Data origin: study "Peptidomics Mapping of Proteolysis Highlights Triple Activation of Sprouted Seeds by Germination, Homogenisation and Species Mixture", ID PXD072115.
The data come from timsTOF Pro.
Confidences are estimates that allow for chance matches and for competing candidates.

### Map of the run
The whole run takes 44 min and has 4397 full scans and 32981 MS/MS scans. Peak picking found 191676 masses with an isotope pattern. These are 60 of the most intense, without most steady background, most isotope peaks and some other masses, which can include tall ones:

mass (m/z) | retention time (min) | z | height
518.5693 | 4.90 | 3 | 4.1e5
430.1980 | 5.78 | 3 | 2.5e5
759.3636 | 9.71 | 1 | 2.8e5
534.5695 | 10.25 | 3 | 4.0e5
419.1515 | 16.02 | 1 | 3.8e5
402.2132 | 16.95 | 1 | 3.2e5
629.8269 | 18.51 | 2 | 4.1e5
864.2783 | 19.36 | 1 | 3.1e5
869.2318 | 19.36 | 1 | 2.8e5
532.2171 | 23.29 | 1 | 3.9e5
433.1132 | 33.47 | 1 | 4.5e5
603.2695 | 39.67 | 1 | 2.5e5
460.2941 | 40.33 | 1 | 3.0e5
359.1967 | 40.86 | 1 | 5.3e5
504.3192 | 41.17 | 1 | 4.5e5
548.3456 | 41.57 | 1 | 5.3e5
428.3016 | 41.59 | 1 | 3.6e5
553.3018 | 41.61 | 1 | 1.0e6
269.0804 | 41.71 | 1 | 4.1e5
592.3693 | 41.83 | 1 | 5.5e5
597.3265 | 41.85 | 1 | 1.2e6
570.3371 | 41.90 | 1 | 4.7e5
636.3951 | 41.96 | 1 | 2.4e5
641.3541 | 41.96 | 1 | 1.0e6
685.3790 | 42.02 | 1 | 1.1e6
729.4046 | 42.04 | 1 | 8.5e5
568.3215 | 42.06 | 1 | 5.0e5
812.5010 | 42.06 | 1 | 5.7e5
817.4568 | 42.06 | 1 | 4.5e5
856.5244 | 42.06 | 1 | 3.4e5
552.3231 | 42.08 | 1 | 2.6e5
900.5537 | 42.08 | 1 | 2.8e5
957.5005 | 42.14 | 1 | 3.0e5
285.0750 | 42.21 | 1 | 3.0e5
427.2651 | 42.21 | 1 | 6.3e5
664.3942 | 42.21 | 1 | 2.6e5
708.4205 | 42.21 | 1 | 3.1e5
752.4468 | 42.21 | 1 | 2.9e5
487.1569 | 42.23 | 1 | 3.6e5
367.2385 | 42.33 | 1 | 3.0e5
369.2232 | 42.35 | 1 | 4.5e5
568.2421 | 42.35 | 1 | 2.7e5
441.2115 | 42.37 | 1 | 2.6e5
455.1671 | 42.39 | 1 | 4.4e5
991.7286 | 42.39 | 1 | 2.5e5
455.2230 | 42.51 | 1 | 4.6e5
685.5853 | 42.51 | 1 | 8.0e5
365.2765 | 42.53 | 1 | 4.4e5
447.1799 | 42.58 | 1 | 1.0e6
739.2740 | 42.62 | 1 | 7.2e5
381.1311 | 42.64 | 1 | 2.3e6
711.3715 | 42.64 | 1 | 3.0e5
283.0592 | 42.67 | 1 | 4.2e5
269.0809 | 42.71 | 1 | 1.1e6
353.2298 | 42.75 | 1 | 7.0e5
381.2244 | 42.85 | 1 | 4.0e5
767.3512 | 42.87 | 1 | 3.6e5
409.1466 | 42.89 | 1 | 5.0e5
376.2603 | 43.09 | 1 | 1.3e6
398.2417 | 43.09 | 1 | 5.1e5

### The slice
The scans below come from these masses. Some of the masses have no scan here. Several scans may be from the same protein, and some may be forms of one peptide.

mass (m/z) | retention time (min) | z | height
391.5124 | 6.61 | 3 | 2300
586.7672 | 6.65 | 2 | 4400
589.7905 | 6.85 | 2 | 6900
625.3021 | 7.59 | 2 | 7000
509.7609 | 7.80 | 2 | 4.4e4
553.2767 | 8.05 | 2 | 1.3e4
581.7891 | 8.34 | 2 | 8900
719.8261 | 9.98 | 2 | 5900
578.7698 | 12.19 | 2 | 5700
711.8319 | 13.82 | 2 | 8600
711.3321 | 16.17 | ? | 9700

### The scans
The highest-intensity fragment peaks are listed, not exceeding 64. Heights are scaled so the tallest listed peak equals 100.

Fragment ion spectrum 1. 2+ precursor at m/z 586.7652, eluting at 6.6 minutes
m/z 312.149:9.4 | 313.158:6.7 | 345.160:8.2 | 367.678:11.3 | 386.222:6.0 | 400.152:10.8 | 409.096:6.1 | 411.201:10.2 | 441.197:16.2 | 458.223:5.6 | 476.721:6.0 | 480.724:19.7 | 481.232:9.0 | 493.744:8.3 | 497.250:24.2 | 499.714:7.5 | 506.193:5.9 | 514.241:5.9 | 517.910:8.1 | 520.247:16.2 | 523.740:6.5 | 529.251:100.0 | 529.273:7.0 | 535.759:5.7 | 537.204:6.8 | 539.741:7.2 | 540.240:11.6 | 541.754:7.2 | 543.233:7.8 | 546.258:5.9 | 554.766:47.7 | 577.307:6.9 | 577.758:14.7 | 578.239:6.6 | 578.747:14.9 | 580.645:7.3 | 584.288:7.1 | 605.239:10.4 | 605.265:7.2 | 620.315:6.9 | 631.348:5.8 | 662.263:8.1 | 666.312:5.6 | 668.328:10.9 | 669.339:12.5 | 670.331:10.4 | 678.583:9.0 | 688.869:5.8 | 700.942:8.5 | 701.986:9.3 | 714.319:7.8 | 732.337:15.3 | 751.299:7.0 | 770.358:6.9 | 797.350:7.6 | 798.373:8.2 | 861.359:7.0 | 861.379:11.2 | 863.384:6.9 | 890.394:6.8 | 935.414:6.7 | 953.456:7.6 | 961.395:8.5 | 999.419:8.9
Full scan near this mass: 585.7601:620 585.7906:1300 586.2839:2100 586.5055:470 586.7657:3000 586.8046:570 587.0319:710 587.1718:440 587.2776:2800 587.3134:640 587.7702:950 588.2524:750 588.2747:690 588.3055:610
Possible peptides:
- DPVEKEM[+15.9949]ATH: 80%
- anything else: 20%
Fragment assignments: 312.149 (b3) | 411.201 (y4-CH4SO) | 441.197 (b4) | 480.724 (y8++) | 497.250 (y9-CH4SO++) | 520.247 (y9-H2O++) | 529.251 (y9++) | 540.240 (y5-CH4SO) | 554.766 (p-CH4SO++) | 577.758 (p-H2O++) | 714.319 (y6-H2O) | 732.337 (y6) | 861.379 (y7) | 953.456 (b9-CH4SO)

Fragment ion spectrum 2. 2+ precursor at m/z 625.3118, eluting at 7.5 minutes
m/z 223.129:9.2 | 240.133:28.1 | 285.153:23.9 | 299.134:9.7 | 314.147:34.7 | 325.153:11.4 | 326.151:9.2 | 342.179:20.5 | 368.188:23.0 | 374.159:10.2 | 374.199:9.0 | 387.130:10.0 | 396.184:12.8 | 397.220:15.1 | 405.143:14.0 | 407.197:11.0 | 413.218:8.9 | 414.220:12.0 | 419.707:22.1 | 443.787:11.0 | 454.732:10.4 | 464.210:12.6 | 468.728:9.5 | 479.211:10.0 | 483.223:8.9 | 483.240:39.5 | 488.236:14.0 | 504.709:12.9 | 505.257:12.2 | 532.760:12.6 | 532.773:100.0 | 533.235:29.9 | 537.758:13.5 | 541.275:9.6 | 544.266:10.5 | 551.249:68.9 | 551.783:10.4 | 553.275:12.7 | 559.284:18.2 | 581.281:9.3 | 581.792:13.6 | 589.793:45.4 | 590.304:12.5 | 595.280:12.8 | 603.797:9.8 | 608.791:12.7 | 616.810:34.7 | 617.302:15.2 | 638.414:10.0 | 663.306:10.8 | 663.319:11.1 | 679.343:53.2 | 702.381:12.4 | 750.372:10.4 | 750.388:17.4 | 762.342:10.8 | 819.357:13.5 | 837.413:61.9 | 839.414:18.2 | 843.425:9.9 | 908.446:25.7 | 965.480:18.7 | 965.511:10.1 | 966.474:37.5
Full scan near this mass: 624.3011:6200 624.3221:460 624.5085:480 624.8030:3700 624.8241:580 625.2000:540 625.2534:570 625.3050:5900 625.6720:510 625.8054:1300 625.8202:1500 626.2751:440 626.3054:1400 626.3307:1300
Possible peptides:
- ANVGASAKSGMEK: 99%
Fragment assignments: 285.153 (b3) | 325.153 (b4-NH3) | 342.179 (b4) | 396.184 (b5-NH3) | 405.143 (internal SGME) | 407.197 (y3) | 413.218 (b5) | 454.732 (y9++) | 464.210 (y4) | 483.223 (b6-NH3) | 483.240 (y10++) | 532.773 (y11++) | 533.235 (y5-H2O) | 551.249 (y5) | 553.275 (b7-H2O) | 581.281 (y12-NH3++) | 589.793 (y12++) | 616.810 (p-NH3++) | 679.343 (y6) | 750.388 (y7) | 837.413 (y8) | 843.425 (b10) | 908.446 (y9) | 965.480 (y10)

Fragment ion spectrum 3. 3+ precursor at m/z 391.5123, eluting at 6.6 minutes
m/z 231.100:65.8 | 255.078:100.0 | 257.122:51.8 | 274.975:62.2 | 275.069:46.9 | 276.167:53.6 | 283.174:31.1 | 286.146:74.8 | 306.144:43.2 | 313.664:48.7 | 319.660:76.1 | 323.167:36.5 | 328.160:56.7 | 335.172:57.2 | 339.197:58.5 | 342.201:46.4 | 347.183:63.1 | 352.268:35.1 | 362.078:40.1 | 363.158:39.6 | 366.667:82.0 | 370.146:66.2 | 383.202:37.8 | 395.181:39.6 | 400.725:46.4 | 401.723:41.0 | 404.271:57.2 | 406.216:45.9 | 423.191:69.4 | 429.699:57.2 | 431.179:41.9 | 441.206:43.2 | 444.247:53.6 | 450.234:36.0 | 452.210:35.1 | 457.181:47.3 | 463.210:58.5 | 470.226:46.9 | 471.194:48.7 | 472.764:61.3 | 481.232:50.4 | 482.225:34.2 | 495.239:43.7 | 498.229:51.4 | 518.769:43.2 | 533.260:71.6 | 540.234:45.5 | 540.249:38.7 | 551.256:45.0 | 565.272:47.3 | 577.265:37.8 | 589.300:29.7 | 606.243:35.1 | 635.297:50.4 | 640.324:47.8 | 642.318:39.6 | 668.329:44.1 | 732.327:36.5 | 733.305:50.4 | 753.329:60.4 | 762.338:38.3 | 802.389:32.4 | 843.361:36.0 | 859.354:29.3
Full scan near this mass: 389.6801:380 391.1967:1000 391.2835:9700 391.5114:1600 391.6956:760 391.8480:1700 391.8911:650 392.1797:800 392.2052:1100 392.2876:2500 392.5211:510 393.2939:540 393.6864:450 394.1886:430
Possible peptides: unknown

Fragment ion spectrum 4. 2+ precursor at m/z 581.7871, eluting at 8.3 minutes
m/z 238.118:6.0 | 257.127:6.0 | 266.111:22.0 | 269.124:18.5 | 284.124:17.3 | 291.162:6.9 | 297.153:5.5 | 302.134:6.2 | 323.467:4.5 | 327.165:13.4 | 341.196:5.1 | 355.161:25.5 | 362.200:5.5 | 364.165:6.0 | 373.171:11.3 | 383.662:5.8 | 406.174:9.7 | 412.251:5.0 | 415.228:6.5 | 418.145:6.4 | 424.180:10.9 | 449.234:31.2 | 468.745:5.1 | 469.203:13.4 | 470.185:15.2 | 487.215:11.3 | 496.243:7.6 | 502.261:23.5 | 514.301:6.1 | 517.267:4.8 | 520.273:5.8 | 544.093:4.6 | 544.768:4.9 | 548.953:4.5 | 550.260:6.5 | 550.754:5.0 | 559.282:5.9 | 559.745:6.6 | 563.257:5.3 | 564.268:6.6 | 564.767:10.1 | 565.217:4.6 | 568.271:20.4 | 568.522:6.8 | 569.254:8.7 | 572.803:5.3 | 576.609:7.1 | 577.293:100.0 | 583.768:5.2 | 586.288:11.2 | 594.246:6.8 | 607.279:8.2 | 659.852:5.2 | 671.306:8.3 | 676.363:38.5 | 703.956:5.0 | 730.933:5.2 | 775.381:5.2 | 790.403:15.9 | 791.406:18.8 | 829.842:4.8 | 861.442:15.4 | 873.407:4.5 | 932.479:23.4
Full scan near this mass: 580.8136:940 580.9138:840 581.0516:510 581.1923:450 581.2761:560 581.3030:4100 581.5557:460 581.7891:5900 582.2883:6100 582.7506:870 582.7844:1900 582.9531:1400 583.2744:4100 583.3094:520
Possible peptides:
- ETAANVGASAKSG: 99%
Fragment assignments: 257.127 (internal AAN) | 284.124 (b3-H2O) | 291.162 (y3) | 302.134 (b3) | 355.161 (b4-H2O) | 362.200 (y4) | 373.171 (b4) | 449.234 (y5) | 469.203 (b5-H2O) | 470.185 (b5-NH3) | 487.215 (b5) | 502.261 (y6-H2O) | 517.267 (y12++) | 520.273 (y6) | 559.282 (y7-H2O) | 568.271 (b6-H2O) | 569.254 (b6-NH3) | 577.293 (y7) | 586.288 (b6) | 676.363 (y8) | 790.403 (y9) | 861.442 (y10) | 932.479 (y11)

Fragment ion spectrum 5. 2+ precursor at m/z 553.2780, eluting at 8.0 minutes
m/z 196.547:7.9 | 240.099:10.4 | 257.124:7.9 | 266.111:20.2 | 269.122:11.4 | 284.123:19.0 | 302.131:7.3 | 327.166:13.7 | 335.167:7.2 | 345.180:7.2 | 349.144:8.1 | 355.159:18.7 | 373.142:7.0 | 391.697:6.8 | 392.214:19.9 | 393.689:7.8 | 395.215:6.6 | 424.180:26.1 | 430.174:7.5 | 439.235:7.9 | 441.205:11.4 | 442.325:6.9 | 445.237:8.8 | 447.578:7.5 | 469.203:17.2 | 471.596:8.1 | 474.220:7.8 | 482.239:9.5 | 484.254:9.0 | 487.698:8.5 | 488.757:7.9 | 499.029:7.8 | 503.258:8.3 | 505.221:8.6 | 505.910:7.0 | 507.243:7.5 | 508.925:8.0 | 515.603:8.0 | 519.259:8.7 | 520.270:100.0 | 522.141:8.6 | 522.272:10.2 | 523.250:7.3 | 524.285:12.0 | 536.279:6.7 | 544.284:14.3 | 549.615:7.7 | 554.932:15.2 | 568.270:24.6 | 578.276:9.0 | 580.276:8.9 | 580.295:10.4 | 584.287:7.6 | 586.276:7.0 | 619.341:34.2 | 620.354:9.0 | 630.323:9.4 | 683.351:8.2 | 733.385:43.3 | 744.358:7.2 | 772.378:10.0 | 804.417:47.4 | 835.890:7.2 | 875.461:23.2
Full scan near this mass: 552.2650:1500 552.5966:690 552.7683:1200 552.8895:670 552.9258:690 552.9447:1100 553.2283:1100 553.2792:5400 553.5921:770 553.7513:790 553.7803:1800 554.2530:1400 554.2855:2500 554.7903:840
Against scan 4, this peptide measures about 57.02 Da lighter. The peaks in common include scan 4's b3 and b6. Shifted by that mass: that scan's y5 to 392.214 (y4 here), y7 to 520.270 (y6 here), y8 to 619.341 (y7 here), y9 to 733.385 (y8 here), y10 to 804.417 (y9 here).
Possible peptides:
- ETAANVGASAKS: 99%
Fragment assignments: 257.124 (internal AAN) | 284.123 (b3-H2O) | 302.131 (b3) | 355.159 (b4-H2O) | 392.214 (y4) | 445.237 (y5-H2O) | 469.203 (b5-H2O) | 488.757 (y11++) | 520.270 (y6) | 568.270 (b6-H2O) | 586.276 (b6) | 619.341 (y7) | 733.385 (y8) | 804.417 (y9) | 875.461 (y10)

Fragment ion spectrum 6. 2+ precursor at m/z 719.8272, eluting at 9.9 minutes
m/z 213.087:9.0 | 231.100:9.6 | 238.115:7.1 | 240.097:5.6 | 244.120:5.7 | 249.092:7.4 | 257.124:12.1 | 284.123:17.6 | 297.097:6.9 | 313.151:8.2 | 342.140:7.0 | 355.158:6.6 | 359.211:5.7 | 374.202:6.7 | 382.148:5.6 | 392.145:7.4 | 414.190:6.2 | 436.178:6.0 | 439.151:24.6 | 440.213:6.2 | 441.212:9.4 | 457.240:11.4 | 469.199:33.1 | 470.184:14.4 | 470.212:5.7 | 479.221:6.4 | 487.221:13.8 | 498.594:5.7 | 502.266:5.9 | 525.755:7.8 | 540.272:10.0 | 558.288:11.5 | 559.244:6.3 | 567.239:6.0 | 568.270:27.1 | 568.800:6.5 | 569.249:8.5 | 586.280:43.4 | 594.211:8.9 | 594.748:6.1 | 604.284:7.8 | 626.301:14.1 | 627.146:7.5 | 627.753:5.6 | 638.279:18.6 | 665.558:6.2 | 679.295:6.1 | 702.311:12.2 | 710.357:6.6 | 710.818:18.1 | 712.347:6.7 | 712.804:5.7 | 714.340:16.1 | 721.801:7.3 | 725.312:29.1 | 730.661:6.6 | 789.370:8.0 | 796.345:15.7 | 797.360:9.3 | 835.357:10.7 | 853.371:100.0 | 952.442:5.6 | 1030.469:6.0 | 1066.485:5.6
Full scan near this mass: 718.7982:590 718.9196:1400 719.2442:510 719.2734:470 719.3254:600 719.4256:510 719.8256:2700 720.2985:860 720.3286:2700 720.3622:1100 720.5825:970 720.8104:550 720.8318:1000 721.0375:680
Relative to scan 4, this peptide measures about 276.08 Da heavier. Shared peaks include that scan's b5 and b6. Shifted by that mass: scan 4's y3 to 567.239 (y5 here), y4 to 638.279 (y6 here), y5 to 725.312 (y7 here), y6 to 796.345 (y8 here), y7 to 853.371 (y9 here).
Possible peptides:
- ETAANVGASAKSGM[+15.9949]E: 99%
Fragment assignments: 213.087 (b2-H2O) | 231.100 (b2) | 257.124 (internal AAN) | 284.123 (b3-H2O) | 355.158 (b4-H2O) | 374.202 (internal SAKS) | 439.151 (y4) | 469.199 (b5-H2O) | 470.184 (b5-NH3) | 487.221 (b5) | 558.288 (a6) | 567.239 (y5) | 568.270 (b6-H2O) | 569.249 (b6-NH3) | 586.280 (b6) | 638.279 (y6) | 710.818 (p-H2O++) | 714.340 (b8) | 725.312 (y7) | 789.370 (y9-CH4SO) | 796.345 (y8) | 835.357 (y9-H2O) | 853.371 (y9) | 952.442 (y10) | 1066.485 (y11)

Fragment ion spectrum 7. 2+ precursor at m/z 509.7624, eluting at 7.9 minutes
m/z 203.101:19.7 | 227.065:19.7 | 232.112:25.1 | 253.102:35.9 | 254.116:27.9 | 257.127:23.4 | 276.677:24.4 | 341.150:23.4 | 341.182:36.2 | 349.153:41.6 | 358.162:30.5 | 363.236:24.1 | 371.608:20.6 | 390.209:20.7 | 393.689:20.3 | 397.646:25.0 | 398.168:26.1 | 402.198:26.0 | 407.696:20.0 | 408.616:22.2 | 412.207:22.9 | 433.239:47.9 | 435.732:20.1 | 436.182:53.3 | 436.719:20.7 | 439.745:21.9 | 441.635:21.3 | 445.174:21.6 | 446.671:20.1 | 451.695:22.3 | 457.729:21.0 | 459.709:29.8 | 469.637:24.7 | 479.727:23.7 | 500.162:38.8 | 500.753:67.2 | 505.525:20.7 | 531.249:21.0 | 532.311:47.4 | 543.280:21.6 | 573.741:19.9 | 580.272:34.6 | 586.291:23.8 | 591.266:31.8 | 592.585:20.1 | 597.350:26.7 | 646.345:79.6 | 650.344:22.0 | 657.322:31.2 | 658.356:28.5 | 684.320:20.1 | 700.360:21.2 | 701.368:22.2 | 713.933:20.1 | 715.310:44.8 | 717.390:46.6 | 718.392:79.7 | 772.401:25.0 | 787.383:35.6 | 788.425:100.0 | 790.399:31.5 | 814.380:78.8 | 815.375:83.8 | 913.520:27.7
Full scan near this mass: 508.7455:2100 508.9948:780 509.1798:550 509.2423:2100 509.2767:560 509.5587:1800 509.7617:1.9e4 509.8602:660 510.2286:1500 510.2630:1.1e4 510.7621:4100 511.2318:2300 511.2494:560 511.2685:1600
Compared with scan 5, this peptide measures about 87.03 Da lighter. Moved by the same mass: that scan's y6 to 433.239 (y5 here), y7 to 532.311 (y6 here), y8 to 646.345 (y7 here), y9 to 717.390 (y8 here), y10 to 788.425 (y9 here).
Possible peptides:
- ETAANVGASAK: 99%
Fragment assignments: 203.101 (a2) | 433.239 (y5) | 436.719 (y10-NH3++) | 500.753 (p-H2O++) | 532.311 (y6) | 586.291 (b6) | 646.345 (y7) | 700.360 (y8-NH3) | 717.390 (y8) | 788.425 (y9)

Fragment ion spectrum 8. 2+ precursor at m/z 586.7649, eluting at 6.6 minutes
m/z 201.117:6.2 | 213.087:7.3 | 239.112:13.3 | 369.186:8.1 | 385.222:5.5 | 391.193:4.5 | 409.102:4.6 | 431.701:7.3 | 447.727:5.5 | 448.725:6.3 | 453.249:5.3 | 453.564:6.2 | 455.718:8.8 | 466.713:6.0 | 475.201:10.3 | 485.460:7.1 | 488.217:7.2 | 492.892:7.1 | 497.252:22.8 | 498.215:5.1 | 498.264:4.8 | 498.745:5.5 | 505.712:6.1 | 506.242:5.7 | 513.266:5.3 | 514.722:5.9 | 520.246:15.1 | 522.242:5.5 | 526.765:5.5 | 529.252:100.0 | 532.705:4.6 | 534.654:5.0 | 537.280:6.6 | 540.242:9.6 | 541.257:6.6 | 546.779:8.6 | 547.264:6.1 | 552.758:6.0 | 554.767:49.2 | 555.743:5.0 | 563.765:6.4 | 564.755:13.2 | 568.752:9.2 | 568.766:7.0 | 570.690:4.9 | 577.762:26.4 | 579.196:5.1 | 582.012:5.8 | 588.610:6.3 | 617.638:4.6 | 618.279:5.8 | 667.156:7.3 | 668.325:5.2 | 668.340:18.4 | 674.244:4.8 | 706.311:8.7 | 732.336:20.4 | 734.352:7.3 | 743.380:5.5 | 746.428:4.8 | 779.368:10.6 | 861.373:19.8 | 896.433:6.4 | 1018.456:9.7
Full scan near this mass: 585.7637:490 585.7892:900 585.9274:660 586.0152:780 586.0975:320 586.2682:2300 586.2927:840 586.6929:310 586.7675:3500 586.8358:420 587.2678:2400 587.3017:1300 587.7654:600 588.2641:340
Possible peptides:
- DPVEKEM[+15.9949]ATH: 99%
Fragment assignments: 213.087 (b2) | 239.112 (y2-H2O) | 475.201 (y4) | 497.252 (y9-CH4SO++) | 520.246 (y9-H2O++) | 529.252 (y9++) | 540.242 (y5-CH4SO) | 554.767 (p-CH4SO++) | 577.762 (p-H2O++) | 668.340 (y6-CH4SO) | 732.336 (y6) | 861.373 (y7)

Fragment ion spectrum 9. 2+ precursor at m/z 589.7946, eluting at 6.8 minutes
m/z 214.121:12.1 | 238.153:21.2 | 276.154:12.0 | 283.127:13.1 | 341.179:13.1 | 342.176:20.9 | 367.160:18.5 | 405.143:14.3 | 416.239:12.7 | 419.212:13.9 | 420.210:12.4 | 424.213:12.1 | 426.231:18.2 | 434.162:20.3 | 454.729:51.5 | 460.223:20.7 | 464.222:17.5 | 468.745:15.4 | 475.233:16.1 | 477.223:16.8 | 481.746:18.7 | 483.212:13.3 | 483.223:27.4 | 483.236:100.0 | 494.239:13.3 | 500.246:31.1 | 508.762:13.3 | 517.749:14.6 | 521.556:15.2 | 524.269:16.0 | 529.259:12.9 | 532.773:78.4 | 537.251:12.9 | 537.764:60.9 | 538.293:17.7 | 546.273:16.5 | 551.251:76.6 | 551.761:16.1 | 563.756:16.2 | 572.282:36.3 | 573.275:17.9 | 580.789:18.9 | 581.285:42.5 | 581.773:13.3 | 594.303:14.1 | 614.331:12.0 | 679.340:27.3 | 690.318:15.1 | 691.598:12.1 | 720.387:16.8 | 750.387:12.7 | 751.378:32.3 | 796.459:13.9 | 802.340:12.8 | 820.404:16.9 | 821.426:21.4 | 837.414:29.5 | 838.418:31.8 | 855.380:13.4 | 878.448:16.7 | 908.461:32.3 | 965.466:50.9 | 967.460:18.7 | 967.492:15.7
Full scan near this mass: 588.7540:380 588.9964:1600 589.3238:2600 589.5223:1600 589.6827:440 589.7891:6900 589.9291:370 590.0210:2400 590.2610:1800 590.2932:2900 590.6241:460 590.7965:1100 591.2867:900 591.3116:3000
Against scan 2, this peptide measures about 71.03 Da lighter. The peaks in common include that scan's y6, y7, y8, y9, y9++, y10, y10++ and y11++. Moved by the same mass: scan 2's b3 to 214.121 (b2 here), b5 to 342.176 (b4 here).
Possible peptides:
- NVGASAKSGMEK: 99%
Fragment assignments: 214.121 (b2) | 276.154 (y2) | 342.176 (b4) | 405.143 (internal SGME) | 419.212 (y8++) | 454.729 (y9++) | 464.222 (y4) | 483.223 (b6-NH3) | 483.236 (y10++) | 500.246 (b6) | 524.269 (y11-NH3++) | 532.773 (y11++) | 551.251 (y5) | 580.789 (p-H2O++) | 581.285 (p-NH3++) | 679.340 (y6) | 750.387 (y7) | 837.414 (y8) | 838.418 (y8 13C) | 908.461 (y9) | 965.466 (y10)

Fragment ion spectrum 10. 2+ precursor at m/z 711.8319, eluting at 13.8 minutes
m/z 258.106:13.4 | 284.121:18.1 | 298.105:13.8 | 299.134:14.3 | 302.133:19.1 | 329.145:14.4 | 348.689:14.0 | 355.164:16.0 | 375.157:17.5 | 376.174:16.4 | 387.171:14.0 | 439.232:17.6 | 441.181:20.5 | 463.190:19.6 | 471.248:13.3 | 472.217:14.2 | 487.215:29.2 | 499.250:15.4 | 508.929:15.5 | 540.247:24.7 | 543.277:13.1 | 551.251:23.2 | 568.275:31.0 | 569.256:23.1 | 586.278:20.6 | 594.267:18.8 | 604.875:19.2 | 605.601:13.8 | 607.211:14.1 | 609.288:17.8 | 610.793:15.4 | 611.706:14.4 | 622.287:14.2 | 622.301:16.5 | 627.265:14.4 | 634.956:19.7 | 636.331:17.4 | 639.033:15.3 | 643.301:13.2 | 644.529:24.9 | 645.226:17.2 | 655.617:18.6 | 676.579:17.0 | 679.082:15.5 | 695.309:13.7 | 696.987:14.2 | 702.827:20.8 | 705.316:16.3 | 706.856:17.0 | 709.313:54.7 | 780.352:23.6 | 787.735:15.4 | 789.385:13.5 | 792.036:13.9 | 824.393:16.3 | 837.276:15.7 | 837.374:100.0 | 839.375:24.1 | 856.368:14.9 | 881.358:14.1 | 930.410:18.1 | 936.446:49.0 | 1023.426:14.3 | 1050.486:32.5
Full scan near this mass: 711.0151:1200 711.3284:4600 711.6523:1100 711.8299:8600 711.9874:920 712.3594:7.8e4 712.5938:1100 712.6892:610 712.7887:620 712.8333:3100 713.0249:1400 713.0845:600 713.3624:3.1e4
Against scan 6, the neutral mass is about 15.99 Da lighter. Shared peaks include scan 6's b5 and b6. Shifted by that mass: scan 6's y5 to 551.251, y6 to 622.287, y7 to 709.313, y8 to 780.352, y9 to 837.374.
Possible peptides:
- ETAANVGASAKSGME: 99%
Fragment assignments: 284.121 (b3-H2O) | 302.133 (b3) | 355.164 (y7++) | 487.215 (b5) | 551.251 (y5) | 568.275 (b6-H2O) | 569.256 (b6-NH3) | 586.278 (b6) | 622.287 (y6) | 643.301 (b7) | 702.827 (p-H2O++) | 709.313 (y7) | 780.352 (y8) | 837.374 (y9) | 936.446 (y10) | 1050.486 (y11)

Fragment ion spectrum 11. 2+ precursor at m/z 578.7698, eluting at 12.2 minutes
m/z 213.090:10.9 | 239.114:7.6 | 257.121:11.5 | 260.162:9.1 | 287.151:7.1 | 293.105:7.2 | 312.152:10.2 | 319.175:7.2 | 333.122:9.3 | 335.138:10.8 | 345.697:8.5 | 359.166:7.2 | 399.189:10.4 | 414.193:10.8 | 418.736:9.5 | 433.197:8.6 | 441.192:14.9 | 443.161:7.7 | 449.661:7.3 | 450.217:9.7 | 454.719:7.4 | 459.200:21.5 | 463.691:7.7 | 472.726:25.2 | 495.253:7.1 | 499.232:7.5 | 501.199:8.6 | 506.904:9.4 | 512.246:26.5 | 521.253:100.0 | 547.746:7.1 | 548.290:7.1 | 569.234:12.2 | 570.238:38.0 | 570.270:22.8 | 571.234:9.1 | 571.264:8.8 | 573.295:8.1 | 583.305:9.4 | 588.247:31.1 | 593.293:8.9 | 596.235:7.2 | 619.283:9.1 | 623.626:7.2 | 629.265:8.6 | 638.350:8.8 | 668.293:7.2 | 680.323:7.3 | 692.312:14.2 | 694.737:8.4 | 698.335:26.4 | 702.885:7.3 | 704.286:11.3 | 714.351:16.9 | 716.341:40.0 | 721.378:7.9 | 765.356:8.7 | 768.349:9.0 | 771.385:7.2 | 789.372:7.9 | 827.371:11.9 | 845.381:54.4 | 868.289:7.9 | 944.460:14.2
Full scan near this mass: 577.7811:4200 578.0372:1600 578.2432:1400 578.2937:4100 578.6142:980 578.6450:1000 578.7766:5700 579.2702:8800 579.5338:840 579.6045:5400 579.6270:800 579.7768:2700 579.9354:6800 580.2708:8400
Compared with scan 8, the neutral mass is about 15.99 Da lighter. The peaks in common include scan 8's b2. Moved by the same mass, divided by the ion's charge: scan 8's y4 to 459.200, y6 to 716.341, y7 to 845.381, y9++ to 521.253.
Possible peptides:
- DPVEKEMATH: 99%
Fragment assignments: 213.090 (b2) | 239.114 (y2-H2O) | 257.121 (y2) | 312.152 (b3) | 414.193 (y7-H2O++) | 441.192 (b4) | 459.200 (y4) | 472.726 (y8++) | 512.246 (y9-H2O++) | 521.253 (y9++) | 570.238 (y5-H2O) | 583.305 (internal PVEKE) | 588.247 (y5) | 680.323 (b6-H2O) | 698.335 (b6) | 714.351 (internal PVEKEM) | 716.341 (y6) | 827.371 (y7-H2O) | 845.381 (y7) | 944.460 (y8)

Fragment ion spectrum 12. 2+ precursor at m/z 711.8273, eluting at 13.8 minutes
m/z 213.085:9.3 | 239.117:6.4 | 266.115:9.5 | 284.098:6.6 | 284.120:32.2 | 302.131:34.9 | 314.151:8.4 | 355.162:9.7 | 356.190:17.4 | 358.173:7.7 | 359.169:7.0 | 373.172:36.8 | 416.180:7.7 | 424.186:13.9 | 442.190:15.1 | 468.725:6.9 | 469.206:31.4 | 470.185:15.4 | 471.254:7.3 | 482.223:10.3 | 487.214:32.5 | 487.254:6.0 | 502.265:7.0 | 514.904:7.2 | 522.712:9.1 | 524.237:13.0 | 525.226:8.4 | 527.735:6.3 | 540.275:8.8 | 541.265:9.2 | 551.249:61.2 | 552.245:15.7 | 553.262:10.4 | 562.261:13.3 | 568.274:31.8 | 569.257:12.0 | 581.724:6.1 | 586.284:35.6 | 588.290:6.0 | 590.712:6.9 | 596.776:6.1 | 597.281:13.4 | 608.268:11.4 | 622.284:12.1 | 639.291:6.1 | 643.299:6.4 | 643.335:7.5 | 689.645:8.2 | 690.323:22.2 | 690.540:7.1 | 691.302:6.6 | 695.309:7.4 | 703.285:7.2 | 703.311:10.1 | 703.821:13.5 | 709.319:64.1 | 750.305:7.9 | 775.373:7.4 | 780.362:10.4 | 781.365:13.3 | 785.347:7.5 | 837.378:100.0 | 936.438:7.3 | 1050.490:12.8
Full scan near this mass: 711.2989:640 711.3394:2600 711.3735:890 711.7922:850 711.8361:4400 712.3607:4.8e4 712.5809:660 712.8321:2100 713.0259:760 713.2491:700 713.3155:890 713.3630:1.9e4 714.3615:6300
Same precursor as scan 10 and at about the same time. Shared peaks include scan 10's y5, y6, y7, y7++, y8, y9, y10 and y11.
Possible peptides:
- ETAANVGASAKSGME: 99%
Fragment assignments: 213.085 (b2-H2O) | 284.120 (b3-H2O) | 302.131 (b3) | 355.162 (y7++) | 356.190 (internal AANV) | 358.173 (internal TAAN) | 373.172 (b4) | 468.725 (y10++) | 469.206 (b5-H2O) | 470.185 (b5-NH3) | 487.214 (b5) | 551.249 (y5) | 568.274 (b6-H2O) | 569.257 (b6-NH3) | 586.284 (b6) | 596.776 (y13++) | 622.284 (y6) | 643.299 (b7) | 691.302 (y7-H2O) | 703.311 (p-NH3++) | 709.319 (y7) | 780.362 (y8) | 837.378 (y9) | 936.438 (y10) | 1050.490 (y11)

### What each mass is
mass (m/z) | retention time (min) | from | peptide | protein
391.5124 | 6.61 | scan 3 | no label | -
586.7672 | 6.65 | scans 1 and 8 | DPVEKEM[+15.9949]ATH | LEA 4 protein (E7BSD7)
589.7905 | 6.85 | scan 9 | NVGASAKSGMEK | LEA 4 protein (E7BSD7)
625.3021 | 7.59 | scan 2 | ANVGASAKSGMEK | LEA 4 protein (E7BSD7)
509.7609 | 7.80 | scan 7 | ETAANVGASAK | LEA 4 protein (E7BSD7)
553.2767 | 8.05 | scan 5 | ETAANVGASAKS | LEA 4 protein (E7BSD7)
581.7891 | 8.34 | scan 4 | ETAANVGASAKSG | LEA 4 protein (E7BSD7)
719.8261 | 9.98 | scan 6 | ETAANVGASAKSGM[+15.9949]E | LEA 4 protein (E7BSD7)
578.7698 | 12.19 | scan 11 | DPVEKEMATH | LEA 4 protein (E7BSD7)
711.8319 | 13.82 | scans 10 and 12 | ETAANVGASAKSGME | LEA 4 protein (E7BSD7)
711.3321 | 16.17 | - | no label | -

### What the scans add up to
- Scans 2, 4, 5, 6, 7, 8, 9, 10, 11 and 12: 7 peptides of LEA 4 protein (LOC101506718, E7BSD7). These scans cover residues 13-28 and 44-53 of its 152 residues. Scan 1 may belong here too.